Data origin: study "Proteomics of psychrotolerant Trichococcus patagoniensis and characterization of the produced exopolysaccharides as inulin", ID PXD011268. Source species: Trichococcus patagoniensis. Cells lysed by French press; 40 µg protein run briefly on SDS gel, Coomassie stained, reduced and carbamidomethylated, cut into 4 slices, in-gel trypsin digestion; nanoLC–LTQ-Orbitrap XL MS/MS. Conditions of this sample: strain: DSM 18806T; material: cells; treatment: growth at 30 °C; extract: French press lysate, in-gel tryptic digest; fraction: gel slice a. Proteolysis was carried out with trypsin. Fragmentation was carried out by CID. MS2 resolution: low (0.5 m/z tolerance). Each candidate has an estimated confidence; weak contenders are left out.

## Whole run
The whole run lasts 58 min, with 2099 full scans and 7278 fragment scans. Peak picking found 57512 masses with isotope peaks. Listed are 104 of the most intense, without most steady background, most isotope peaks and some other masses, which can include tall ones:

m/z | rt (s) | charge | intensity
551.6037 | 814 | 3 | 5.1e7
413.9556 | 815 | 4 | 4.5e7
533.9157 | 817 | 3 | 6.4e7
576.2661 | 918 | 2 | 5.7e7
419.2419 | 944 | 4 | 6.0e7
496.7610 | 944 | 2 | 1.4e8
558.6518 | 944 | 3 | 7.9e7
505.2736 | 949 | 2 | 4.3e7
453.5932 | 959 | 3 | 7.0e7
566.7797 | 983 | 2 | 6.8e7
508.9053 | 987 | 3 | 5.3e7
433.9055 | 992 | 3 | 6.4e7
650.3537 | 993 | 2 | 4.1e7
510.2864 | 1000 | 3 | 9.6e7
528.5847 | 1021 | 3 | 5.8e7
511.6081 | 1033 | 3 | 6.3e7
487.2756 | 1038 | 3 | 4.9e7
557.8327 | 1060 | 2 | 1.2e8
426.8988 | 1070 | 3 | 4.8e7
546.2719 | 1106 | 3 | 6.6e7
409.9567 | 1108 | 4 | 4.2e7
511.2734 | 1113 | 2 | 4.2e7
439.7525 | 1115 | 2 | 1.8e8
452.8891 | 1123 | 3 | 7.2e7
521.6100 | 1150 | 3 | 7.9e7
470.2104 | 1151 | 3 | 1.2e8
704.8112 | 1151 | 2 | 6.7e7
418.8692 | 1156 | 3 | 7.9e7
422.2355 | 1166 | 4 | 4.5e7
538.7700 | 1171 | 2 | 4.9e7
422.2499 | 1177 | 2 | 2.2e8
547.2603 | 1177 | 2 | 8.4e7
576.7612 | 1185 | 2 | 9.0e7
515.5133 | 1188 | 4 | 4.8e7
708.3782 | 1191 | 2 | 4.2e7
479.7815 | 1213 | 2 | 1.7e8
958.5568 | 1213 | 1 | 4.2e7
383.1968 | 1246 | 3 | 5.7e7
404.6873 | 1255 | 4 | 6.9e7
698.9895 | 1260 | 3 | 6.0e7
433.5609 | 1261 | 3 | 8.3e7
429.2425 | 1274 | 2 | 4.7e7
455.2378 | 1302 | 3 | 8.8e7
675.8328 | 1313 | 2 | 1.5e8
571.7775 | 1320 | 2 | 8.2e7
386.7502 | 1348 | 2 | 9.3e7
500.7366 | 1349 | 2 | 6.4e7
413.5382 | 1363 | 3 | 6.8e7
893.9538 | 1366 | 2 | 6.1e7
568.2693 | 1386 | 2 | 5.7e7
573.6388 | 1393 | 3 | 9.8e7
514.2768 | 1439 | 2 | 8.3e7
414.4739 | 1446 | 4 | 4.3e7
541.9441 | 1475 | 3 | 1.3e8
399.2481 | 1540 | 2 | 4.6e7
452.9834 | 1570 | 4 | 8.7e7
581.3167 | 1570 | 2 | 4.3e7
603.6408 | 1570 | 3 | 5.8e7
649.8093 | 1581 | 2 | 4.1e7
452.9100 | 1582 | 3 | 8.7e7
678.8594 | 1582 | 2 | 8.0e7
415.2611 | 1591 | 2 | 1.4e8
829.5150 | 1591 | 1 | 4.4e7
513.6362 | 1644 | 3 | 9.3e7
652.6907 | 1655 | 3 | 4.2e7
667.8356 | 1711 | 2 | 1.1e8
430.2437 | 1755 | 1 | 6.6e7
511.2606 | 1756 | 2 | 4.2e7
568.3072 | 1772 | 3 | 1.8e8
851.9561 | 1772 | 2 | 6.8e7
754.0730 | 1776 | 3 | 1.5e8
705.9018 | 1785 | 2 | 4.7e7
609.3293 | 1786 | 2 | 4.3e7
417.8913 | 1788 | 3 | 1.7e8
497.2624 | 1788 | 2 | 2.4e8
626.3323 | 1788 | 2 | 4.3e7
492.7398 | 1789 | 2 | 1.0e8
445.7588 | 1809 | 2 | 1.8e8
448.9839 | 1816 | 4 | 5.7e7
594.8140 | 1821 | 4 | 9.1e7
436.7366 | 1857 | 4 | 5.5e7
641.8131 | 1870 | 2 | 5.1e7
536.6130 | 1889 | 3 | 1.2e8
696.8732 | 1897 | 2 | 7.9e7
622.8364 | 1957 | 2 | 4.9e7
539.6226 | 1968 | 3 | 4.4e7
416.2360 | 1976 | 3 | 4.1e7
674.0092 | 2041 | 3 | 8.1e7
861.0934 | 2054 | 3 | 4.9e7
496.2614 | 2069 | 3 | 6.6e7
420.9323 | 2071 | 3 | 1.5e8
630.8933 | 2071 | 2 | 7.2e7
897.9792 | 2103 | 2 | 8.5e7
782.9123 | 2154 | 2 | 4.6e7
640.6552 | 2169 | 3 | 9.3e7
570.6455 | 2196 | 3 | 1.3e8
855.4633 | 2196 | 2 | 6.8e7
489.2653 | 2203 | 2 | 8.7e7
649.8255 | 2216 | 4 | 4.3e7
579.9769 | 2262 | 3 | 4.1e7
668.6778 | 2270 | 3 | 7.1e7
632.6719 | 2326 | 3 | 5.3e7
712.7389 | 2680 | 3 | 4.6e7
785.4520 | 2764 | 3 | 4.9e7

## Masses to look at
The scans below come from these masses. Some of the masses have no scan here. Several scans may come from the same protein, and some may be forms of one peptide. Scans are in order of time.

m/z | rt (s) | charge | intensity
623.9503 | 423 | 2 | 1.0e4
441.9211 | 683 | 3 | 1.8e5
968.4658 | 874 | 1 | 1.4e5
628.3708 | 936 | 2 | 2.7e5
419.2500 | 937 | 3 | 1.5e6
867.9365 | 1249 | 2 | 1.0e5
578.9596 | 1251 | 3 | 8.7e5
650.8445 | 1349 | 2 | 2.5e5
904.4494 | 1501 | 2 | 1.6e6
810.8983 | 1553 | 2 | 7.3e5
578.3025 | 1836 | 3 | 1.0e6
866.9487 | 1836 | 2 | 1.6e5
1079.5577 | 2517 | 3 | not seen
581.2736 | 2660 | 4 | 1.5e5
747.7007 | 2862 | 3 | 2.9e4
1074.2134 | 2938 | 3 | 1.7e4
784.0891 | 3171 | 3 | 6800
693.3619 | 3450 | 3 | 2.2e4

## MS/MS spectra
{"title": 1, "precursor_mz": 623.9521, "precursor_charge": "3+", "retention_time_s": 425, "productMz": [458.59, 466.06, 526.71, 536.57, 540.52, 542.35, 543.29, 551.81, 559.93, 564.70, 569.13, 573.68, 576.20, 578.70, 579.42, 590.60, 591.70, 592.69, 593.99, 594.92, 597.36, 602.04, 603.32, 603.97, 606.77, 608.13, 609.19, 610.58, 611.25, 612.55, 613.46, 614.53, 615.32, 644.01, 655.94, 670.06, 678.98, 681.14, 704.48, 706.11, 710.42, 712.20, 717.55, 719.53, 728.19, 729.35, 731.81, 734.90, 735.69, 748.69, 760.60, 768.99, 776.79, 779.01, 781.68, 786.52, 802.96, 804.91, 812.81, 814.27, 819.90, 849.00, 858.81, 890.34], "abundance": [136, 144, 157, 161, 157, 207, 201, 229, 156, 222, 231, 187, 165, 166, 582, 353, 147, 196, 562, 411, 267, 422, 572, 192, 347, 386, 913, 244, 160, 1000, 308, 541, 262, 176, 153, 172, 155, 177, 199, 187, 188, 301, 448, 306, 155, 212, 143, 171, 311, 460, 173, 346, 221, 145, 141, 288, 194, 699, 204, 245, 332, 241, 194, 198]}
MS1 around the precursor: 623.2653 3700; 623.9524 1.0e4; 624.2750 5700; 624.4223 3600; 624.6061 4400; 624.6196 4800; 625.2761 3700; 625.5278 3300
Peak labels: nothing assigned
Possible peptides: unidentified

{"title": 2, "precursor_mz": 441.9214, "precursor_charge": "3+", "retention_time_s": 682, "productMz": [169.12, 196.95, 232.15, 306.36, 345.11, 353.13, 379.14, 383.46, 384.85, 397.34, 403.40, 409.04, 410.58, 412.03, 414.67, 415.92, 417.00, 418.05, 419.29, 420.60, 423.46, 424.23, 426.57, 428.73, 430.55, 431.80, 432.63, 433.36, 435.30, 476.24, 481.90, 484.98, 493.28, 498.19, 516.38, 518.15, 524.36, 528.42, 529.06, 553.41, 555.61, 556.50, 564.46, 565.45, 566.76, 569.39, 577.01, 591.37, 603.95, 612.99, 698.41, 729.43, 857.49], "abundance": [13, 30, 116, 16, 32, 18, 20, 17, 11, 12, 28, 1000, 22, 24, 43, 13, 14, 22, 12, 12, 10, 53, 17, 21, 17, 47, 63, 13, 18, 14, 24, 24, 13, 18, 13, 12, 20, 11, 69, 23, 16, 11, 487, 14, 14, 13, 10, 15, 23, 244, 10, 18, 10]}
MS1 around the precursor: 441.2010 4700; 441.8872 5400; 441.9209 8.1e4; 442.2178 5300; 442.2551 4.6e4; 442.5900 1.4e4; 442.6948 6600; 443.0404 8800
Peak labels: y(3) 345.11, y(10)²⁺ 529.06, y(11)²⁺ 564.46, y(12)²⁺ 612.99, y(12)³⁺ 409.04, b(2) 196.95, b(9)-H2O²⁺ 431.80
Possible peptides:
#1 VPAAQKGNNVGIR - secure
Source protein: Transcriptional regulatory protein LevR (C8U37_10880, A0A2T5IL34)

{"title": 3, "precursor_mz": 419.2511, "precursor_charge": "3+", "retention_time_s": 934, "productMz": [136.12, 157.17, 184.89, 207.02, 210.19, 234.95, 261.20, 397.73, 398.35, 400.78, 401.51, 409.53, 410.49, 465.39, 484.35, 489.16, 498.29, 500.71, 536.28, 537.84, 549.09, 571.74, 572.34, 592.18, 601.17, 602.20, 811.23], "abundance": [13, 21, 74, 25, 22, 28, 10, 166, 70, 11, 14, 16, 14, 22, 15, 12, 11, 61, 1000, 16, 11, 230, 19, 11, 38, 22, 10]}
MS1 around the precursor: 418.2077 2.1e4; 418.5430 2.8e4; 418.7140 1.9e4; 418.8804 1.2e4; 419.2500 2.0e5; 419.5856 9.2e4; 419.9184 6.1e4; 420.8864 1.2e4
Peak labels: y(6)³⁺ 234.95, y(8)²⁺ 465.39, y(9)²⁺ 500.71, y(10)²⁺ 536.28, y(11)²⁺ 571.74, b(2) 184.89, a(2) 157.17
Possible peptides:
#1 LAAAQVAIKENK - secure
Source protein: Pyruvate, phosphate dikinase (C8U37_10580, A0A2T5IMY6)

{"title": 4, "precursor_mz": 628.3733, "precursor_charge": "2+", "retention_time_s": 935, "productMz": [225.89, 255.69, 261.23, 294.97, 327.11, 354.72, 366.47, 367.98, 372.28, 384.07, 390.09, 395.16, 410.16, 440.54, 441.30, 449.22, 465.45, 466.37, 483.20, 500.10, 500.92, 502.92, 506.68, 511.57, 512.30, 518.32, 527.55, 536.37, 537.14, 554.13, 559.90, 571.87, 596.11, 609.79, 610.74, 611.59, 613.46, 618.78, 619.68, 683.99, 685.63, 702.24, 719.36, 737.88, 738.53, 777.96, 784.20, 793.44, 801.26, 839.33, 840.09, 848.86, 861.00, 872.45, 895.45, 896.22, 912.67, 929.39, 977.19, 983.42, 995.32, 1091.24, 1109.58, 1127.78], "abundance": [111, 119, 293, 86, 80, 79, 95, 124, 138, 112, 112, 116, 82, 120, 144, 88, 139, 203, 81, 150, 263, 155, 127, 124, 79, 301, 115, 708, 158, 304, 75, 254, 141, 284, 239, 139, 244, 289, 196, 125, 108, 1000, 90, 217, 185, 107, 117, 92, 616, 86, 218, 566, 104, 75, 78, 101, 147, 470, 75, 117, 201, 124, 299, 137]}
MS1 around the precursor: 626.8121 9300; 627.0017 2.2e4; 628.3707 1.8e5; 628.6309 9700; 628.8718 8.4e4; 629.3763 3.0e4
Peak labels: y(2) 261.23, y(3) 390.09, y(4) 518.32, y(6) 702.24, y(7) 801.26, y(8) 929.39, y(10)²⁺ 536.37, y(11)²⁺ 571.87, b(4) 327.11, b(6) 554.13, b(10) 995.32, b(11) 1109.58, y(4)-H2O 500.10, y(9)-NH3 983.42, b(10)-H2O 977.19
Possible peptides:
#1 LAAAQVAIKENK - secure
Source protein: Pyruvate, phosphate dikinase (C8U37_10580, A0A2T5IMY6)

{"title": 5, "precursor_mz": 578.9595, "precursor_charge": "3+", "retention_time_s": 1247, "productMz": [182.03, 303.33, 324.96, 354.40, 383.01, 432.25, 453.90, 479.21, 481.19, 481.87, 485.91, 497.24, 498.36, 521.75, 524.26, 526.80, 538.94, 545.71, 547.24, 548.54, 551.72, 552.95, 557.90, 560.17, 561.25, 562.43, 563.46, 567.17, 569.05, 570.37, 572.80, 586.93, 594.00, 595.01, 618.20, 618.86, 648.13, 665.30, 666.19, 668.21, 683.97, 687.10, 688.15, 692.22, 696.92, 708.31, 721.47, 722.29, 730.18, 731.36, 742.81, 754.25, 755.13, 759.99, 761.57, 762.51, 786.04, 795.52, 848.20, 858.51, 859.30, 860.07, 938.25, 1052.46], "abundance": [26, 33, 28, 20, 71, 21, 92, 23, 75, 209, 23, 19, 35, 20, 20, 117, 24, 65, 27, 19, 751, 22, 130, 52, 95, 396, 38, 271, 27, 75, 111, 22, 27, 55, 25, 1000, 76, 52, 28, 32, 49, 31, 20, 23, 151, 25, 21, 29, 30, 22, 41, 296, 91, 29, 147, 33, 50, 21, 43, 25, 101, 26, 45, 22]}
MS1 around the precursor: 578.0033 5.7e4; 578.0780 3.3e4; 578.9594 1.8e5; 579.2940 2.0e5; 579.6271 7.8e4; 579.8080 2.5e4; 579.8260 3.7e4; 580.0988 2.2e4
Peak labels: y(2) 303.33, y(3) 432.25, y(4) 547.24, y(6) 761.57, y(8)²⁺ 498.36, y(9) 1052.46, y(9)²⁺ 526.80, y(10)²⁺ 562.43, y(11)²⁺ 618.86, y(13)²⁺ 696.92, y(14)²⁺ 754.25, y(6) iso1 762.51
Possible peptides:
#1 QVDGVIAGM[+15.9949]SITDERK - secure
Source protein: Amino acid ABC transporter substrate-binding protein (PAAT family) /amino acid ABC transporter membrane protein (PAAT family) (C8U37_12315, A0A2T5IBW2)

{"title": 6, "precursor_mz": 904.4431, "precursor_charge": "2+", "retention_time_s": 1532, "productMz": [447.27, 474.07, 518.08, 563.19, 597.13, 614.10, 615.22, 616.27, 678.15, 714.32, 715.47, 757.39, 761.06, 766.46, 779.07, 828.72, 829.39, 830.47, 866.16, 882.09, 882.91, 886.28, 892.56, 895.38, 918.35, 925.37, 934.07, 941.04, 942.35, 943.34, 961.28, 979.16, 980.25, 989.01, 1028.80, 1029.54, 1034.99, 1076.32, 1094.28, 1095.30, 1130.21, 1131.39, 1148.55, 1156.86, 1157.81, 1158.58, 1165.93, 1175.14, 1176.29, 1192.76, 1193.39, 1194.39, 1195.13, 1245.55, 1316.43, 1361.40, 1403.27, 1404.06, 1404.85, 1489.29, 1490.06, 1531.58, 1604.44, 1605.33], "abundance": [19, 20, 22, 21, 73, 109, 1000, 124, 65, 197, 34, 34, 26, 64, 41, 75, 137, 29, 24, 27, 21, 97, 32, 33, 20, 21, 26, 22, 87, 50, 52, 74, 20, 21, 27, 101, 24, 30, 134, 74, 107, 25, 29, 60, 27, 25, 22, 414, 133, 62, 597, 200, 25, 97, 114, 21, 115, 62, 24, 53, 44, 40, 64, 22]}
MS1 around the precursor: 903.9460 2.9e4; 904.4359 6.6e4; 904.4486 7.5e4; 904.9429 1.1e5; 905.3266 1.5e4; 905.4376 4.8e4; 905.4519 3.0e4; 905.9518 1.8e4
Peak labels: y(4) 447.27, y(5) 518.08, y(6) 615.22, y(7) 714.32, y(8) 829.39, y(9) 942.35, y(10) 1029.54, y(11) 1130.21, y(12) 1245.55, y(13) 1316.43, y(14) 1403.27, y(16) 1531.58, y(16)²⁺ 766.46, b(6) 563.19, b(7) 678.15, b(8) 779.07, b(9) 866.16, b(10) 979.16, b(11) 1094.28, b(12) 1193.39, b(14) 1361.40, b(16) 1604.44, y(6)-H2O 597.13, y(9)-NH3 925.37, y(12)-H2O²⁺ 614.10, b(5)-H2O 474.07, b(8)-H2O 761.06, b(10)-H2O 961.28, b(11)-H2O 1076.32, p-H2O²⁺ 895.38, y(6) iso1 616.27, y(7) iso1 715.47, y(8) iso1 830.47, y(9) iso1 943.34, b(10) iso1 980.25, b(11) iso1 1095.30, y(11) iso1 1131.39, b(12) iso1 1194.39, b(16) iso1 1605.33
Possible peptides:
#1 YLGASADTSLDVPAQN[+0.9840]GK - probable
Source protein: Amino acid ABC transporter substrate-binding protein (PAAT family) /amino acid ABC transporter membrane protein (PAAT family) (C8U37_12315, A0A2T5IBW2)

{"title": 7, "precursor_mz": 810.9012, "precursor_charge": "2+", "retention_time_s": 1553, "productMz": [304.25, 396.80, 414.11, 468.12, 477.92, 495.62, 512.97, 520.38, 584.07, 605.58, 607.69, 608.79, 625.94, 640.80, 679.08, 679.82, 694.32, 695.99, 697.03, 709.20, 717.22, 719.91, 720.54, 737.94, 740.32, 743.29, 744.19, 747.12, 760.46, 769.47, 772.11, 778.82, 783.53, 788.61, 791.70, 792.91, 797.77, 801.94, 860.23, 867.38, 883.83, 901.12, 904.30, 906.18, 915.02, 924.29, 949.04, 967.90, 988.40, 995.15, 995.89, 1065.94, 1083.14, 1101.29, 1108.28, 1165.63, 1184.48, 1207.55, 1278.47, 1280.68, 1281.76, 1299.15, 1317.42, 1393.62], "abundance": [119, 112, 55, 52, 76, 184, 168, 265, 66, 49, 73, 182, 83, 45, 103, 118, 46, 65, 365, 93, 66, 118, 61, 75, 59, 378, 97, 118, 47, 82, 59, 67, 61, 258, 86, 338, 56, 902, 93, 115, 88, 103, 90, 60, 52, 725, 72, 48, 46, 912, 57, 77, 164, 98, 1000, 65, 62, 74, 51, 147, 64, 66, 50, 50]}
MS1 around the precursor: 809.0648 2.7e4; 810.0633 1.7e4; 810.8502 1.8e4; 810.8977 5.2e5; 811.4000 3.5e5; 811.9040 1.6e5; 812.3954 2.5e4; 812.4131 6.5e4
Peak labels: y(6) 719.91, y(7) 867.38, y(8) 924.29, y(9) 995.15, y(10) 1108.28, y(12) 1278.47, y(14)²⁺ 747.12, b(4) 414.11, b(5) 512.97, b(6) 625.94, b(9) 901.12, b(10) 988.40, b(11) 1101.29, b(13) 1317.42, y(8)-H2O 906.18, b(4)-NH3 396.80, b(7)-H2O 679.08, b(11)-H2O 1083.14, b(12)-H2O 1184.48, b(7) or y(13)²⁺ 697.03, p-H2O²⁺ 801.94
Possible peptides:
#1 QVDAVIAGM[+15.9949]SITDER - secure
Source protein: Amino acid ABC transporter substrate-binding protein (PAAT family) /amino acid ABC transporter membrane protein (PAAT family) (C8U37_12315, A0A2T5IBW2)

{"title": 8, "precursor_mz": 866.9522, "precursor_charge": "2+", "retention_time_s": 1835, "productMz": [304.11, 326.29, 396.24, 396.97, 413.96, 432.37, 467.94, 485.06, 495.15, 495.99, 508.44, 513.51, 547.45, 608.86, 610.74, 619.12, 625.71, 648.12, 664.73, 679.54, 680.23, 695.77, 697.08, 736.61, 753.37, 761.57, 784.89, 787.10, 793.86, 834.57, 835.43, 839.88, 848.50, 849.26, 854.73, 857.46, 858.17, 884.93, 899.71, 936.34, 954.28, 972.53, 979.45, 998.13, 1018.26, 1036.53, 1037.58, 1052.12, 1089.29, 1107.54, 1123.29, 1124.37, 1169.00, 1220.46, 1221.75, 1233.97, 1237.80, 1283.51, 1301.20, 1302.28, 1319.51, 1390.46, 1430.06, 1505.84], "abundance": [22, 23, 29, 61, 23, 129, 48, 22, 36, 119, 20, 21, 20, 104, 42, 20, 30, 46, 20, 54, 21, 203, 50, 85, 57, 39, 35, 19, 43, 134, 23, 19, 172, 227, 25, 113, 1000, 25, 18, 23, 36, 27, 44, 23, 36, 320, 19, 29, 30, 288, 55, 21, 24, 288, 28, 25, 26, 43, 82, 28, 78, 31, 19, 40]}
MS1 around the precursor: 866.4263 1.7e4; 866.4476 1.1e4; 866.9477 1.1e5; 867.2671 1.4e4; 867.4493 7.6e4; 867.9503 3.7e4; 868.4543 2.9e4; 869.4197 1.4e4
Relative to scan 7, the neutral mass is about 112.10 Da heavier. Moved by the same mass: that scan's y(7) to 979.45 (y(8) here), y(8) to 1036.53 (y(9) here), y(9) to 1107.54 (y(10) here), y(10) to 1220.46 (y(11) here).
Peak labels: y(3) 432.37, y(5) 648.12, y(7) 848.50, y(8) 979.45, y(9) 1036.53, y(10) 1107.54, y(11) 1220.46, y(11)²⁺ 610.74, y(12) 1319.51, y(13)²⁺ 695.77, y(14) 1505.84, y(14)²⁺ 753.37, b(10) 972.53, y(9)-H2O 1018.26, b(4)-H2O 396.24, b(4)-NH3 396.97, b(5)-H2O 495.15, b(5)-NH3 495.99, b(7)-NH3 680.23, b(10)-H2O 954.28, b(13)-H2O 1283.51, a(5) 485.06, p-H2O²⁺ 858.17, y(9) iso1 1037.58
Possible peptides:
#1 QVDAVIAGMSITDERK - secure
Source protein: Amino acid ABC transporter substrate-binding protein (PAAT family) /amino acid ABC transporter membrane protein (PAAT family) (C8U37_12315, A0A2T5IBW2)

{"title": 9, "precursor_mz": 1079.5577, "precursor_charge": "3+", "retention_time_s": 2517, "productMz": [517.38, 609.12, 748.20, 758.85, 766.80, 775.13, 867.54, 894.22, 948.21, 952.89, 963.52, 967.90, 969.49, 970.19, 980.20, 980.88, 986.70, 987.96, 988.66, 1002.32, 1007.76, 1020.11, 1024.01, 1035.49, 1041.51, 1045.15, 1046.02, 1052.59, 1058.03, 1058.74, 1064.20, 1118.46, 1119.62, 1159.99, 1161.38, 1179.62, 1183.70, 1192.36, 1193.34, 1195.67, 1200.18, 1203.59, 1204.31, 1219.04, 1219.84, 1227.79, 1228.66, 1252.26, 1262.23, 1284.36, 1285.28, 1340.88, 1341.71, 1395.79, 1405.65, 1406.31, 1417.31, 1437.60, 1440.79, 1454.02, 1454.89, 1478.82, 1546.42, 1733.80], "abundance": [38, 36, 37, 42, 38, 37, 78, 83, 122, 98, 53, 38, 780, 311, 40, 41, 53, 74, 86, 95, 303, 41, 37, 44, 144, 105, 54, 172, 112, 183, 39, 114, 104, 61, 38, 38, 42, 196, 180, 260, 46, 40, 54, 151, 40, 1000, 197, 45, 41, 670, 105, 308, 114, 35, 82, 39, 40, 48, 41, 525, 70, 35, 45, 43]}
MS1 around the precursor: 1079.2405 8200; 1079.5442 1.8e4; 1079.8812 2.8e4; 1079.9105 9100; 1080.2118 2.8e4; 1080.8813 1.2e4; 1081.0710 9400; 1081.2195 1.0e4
Peak labels: y(4) 517.38, y(13)²⁺ 775.13, y(15) 1733.80, y(15)²⁺ 867.54, y(17)²⁺ 952.89, y(19)²⁺ 1045.15, y(20)²⁺ 1118.46, y(21)²⁺ 1192.36, y(22)²⁺ 1227.79, y(23)²⁺ 1284.36, y(24)²⁺ 1340.88, y(24)³⁺ 894.22, y(25)²⁺ 1405.65, y(26)²⁺ 1454.02, y(26)³⁺ 969.49, y(28)³⁺ 1041.51, b(22)²⁺ 1179.62, b(26)²⁺ 1417.31, b(23)-H2O²⁺ 1252.26, y(8) or y(27)³⁺ 1007.76, y(22)-H2O²⁺ or y(22)-NH3²⁺ 1219.04
Possible peptides:
#1 DTNPELLAM[+15.9949]FNAGLANLKENGKYQAIQEK - secure
Source protein: Amino acid ABC transporter substrate-binding protein (PAAT family) /amino acid ABC transporter membrane protein (PAAT family) (C8U37_12315, A0A2T5IBW2)

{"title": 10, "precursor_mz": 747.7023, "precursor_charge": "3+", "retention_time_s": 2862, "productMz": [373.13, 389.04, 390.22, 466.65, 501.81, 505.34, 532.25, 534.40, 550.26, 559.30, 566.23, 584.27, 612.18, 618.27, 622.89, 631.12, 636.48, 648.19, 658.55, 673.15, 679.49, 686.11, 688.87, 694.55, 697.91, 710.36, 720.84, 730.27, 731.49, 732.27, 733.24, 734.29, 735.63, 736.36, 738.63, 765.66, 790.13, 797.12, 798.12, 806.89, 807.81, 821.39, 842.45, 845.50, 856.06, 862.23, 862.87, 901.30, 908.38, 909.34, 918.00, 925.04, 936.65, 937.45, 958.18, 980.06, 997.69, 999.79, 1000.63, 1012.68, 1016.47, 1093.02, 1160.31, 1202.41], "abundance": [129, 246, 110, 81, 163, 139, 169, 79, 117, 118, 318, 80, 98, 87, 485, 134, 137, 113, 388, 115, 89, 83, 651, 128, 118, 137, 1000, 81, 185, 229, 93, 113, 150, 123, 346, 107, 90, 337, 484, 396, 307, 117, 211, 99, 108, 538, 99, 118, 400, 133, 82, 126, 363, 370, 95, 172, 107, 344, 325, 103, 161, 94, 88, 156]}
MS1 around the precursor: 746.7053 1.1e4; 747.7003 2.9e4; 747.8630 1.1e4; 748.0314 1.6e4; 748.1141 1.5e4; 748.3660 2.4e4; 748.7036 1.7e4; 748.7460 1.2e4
Peak labels: y(9)²⁺ 566.23, y(10)²⁺ 622.89, y(11)²⁺ 658.55, y(12)²⁺ 732.27, y(13)²⁺ 797.12, y(13)³⁺ 532.25, y(14)²⁺ 862.23, y(16)²⁺ 999.79, b(5) 648.19, y(4)-NH3 505.34, b(3)-H2O 373.13, b(7)-H2O 908.38, b(15)-H2O²⁺ 925.04, b(7)-H2O iso1 909.34
Possible peptides:
#1 QDFQEMFALLQDRPM[+15.9949]TVR - probable
Source protein: Pyruvate, phosphate dikinase (C8U37_10580, A0A2T5IMY6)

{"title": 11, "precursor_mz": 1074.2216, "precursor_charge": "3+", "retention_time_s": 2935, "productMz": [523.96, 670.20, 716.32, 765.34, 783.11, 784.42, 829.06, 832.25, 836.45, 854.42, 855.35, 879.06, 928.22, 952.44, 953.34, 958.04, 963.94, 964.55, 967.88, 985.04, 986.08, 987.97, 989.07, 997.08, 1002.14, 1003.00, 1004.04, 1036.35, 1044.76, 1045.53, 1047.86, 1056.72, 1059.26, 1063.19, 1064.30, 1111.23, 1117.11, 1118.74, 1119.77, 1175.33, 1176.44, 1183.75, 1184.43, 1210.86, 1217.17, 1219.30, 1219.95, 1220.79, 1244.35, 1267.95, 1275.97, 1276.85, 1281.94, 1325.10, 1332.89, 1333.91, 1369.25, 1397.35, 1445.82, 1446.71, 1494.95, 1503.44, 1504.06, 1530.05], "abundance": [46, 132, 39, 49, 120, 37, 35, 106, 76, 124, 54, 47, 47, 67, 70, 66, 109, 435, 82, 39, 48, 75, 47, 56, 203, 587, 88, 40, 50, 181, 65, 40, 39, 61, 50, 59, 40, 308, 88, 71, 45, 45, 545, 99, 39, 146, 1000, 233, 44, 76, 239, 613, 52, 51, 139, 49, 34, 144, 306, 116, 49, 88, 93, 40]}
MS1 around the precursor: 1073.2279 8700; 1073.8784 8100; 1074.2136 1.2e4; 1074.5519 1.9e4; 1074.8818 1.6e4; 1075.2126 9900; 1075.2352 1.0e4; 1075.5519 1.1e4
Relative to scan 9, this peptide measures about 16.01 Da lighter. The peaks in common include that scan's y(17)²⁺, y(19)²⁺ and y(20)²⁺. Shifted by that mass, divided by the ion's charge: that scan's y(21)²⁺ to 1184.43, y(22)²⁺ to 1219.95, y(23)²⁺ to 1275.97, y(24)²⁺ to 1332.89, y(25)²⁺ to 1397.35.
Peak labels: y(6) 716.32, y(14)²⁺ 832.25, y(17)²⁺ 952.44, y(18)²⁺ 987.97, y(19)²⁺ 1045.53, y(20)²⁺ 1118.74, y(21)²⁺ 1184.43, y(22)²⁺ 1219.95, y(23)²⁺ 1275.97, y(24)²⁺ 1332.89, y(25)²⁺ 1397.35, y(26)²⁺ 1445.82, y(26)³⁺ 964.55, y(27)³⁺ 1002.14, b(6) 670.20, b(7) 783.11, b(8) 854.42, b(7)-H2O 765.34, y(22)-H2O²⁺ or y(22)-NH3²⁺ 1210.86, b(8) iso1 855.35
Possible peptides:
#1 DTNPELLAMFNAGLANLKENGKYQAIQEK - secure
Source protein: Amino acid ABC transporter substrate-binding protein (PAAT family) /amino acid ABC transporter membrane protein (PAAT family) (C8U37_12315, A0A2T5IBW2)

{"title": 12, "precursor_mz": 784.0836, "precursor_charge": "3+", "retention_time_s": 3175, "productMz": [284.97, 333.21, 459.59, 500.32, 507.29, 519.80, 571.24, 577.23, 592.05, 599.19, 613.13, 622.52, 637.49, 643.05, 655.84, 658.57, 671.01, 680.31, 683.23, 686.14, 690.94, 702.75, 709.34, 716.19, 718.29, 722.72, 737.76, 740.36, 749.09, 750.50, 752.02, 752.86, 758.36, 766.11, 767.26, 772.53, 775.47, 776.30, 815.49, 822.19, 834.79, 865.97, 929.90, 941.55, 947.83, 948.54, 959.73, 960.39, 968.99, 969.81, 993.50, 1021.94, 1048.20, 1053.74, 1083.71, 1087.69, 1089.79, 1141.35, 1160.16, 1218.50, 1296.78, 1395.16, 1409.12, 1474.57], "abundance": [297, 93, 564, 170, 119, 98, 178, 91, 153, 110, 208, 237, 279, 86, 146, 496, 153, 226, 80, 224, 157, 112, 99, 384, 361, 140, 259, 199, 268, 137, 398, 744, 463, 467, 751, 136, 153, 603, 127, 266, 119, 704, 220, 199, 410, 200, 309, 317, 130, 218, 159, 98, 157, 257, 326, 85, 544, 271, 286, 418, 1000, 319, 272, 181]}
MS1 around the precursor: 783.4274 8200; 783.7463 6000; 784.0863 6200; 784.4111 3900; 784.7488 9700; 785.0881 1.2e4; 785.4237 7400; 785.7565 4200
Peak labels: nothing assigned
Possible peptides: none found

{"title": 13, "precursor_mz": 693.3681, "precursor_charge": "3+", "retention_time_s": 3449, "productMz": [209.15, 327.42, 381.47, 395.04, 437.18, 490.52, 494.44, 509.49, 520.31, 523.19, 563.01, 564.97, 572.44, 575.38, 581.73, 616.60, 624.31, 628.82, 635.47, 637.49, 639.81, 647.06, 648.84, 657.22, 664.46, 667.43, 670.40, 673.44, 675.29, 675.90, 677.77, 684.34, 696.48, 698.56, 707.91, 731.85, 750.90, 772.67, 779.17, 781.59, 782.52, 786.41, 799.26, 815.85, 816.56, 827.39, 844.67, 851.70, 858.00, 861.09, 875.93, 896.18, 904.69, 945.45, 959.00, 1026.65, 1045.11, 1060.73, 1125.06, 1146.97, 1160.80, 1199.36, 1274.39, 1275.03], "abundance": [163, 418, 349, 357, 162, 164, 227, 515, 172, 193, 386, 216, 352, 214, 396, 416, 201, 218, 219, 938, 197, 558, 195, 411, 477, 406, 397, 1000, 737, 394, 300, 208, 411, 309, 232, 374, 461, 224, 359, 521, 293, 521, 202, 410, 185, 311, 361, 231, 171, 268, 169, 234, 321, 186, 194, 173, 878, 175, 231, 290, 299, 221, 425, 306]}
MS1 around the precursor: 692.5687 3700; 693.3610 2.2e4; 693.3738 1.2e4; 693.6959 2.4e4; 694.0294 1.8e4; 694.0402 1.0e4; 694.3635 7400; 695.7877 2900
Peak labels: y(5) 616.60, y(6) 673.44, y(7) 786.41, y(14)²⁺ 750.90, y(15)²⁺ 815.85, y(18)²⁺ 945.45, b(8) 779.17, b(13)²⁺ 647.06, b(15)²⁺ 731.85, b(16)²⁺ 781.59, b(18)²⁺ 896.18, b(16)-H2O²⁺ 772.67
Possible peptides:
#1 STATSMAEVVTTLLGVDNIR - probable
Source protein: Transcriptional regulatory protein LevR (C8U37_10880, A0A2T5IL34)

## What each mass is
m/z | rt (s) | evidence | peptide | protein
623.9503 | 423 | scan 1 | not assigned | -
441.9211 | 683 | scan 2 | VPAAQKGNNVGIR | Transcriptional regulatory protein LevR (A0A2T5IL34)
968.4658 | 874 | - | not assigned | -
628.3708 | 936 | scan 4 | LAAAQVAIKENK | Pyruvate, phosphate dikinase (A0A2T5IMY6)
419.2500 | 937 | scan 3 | LAAAQVAIKENK | Pyruvate, phosphate dikinase (A0A2T5IMY6)
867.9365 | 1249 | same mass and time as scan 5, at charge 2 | QVDGVIAGM[+15.9949]SITDERK | Amino acid ABC transporter substrate-binding protein (PAAT family) /amino acid ABC transporter membrane protein (PAAT family) (A0A2T5IBW2)
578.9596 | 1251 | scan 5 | QVDGVIAGM[+15.9949]SITDERK | Amino acid ABC transporter substrate-binding protein (PAAT family) /amino acid ABC transporter membrane protein (PAAT family) (A0A2T5IBW2)
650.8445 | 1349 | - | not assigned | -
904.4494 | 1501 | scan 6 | YLGASADTSLDVPAQN[+0.9840]GK | Amino acid ABC transporter substrate-binding protein (PAAT family) /amino acid ABC transporter membrane protein (PAAT family) (A0A2T5IBW2)
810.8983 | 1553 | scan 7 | QVDAVIAGM[+15.9949]SITDER | Amino acid ABC transporter substrate-binding protein (PAAT family) /amino acid ABC transporter membrane protein (PAAT family) (A0A2T5IBW2)
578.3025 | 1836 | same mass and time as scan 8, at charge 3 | QVDAVIAGMSITDERK | Amino acid ABC transporter substrate-binding protein (PAAT family) /amino acid ABC transporter membrane protein (PAAT family) (A0A2T5IBW2)
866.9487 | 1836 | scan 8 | QVDAVIAGMSITDERK | Amino acid ABC transporter substrate-binding protein (PAAT family) /amino acid ABC transporter membrane protein (PAAT family) (A0A2T5IBW2)
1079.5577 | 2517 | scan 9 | DTNPELLAM[+15.9949]FNAGLANLKENGKYQAIQEK | Amino acid ABC transporter substrate-binding protein (PAAT family) /amino acid ABC transporter membrane protein (PAAT family) (A0A2T5IBW2)
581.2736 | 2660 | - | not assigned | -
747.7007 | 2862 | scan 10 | QDFQEMFALLQDRPM[+15.9949]TVR | Pyruvate, phosphate dikinase (A0A2T5IMY6)
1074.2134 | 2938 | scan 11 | DTNPELLAMFNAGLANLKENGKYQAIQEK | Amino acid ABC transporter substrate-binding protein (PAAT family) /amino acid ABC transporter membrane protein (PAAT family) (A0A2T5IBW2)
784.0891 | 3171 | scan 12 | not assigned | -
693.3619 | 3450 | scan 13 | STATSMAEVVTTLLGVDNIR | Transcriptional regulatory protein LevR (A0A2T5IL34)

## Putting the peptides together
- Scans 2 and 13: 2 peptides of Transcriptional regulatory protein LevR (C8U37_10880, A0A2T5IL34). These scans cover residues 112-124 and 612-631 of its 958 residues.
- Scans 3, 4 and 10: 2 peptides of Pyruvate, phosphate dikinase (C8U37_10580, A0A2T5IMY6). These scans cover residues 600-617 and 864-875 of its 889 residues.
- Scans 5, 6, 7, 8, 9 and 11: 5 peptides of Amino acid ABC transporter substrate-binding protein (PAAT family) /amino acid ABC transporter membrane protein (PAAT family) (C8U37_12315, A0A2T5IBW2). These scans cover residues 95-110, 226-272 and 331-346 of its 717 residues.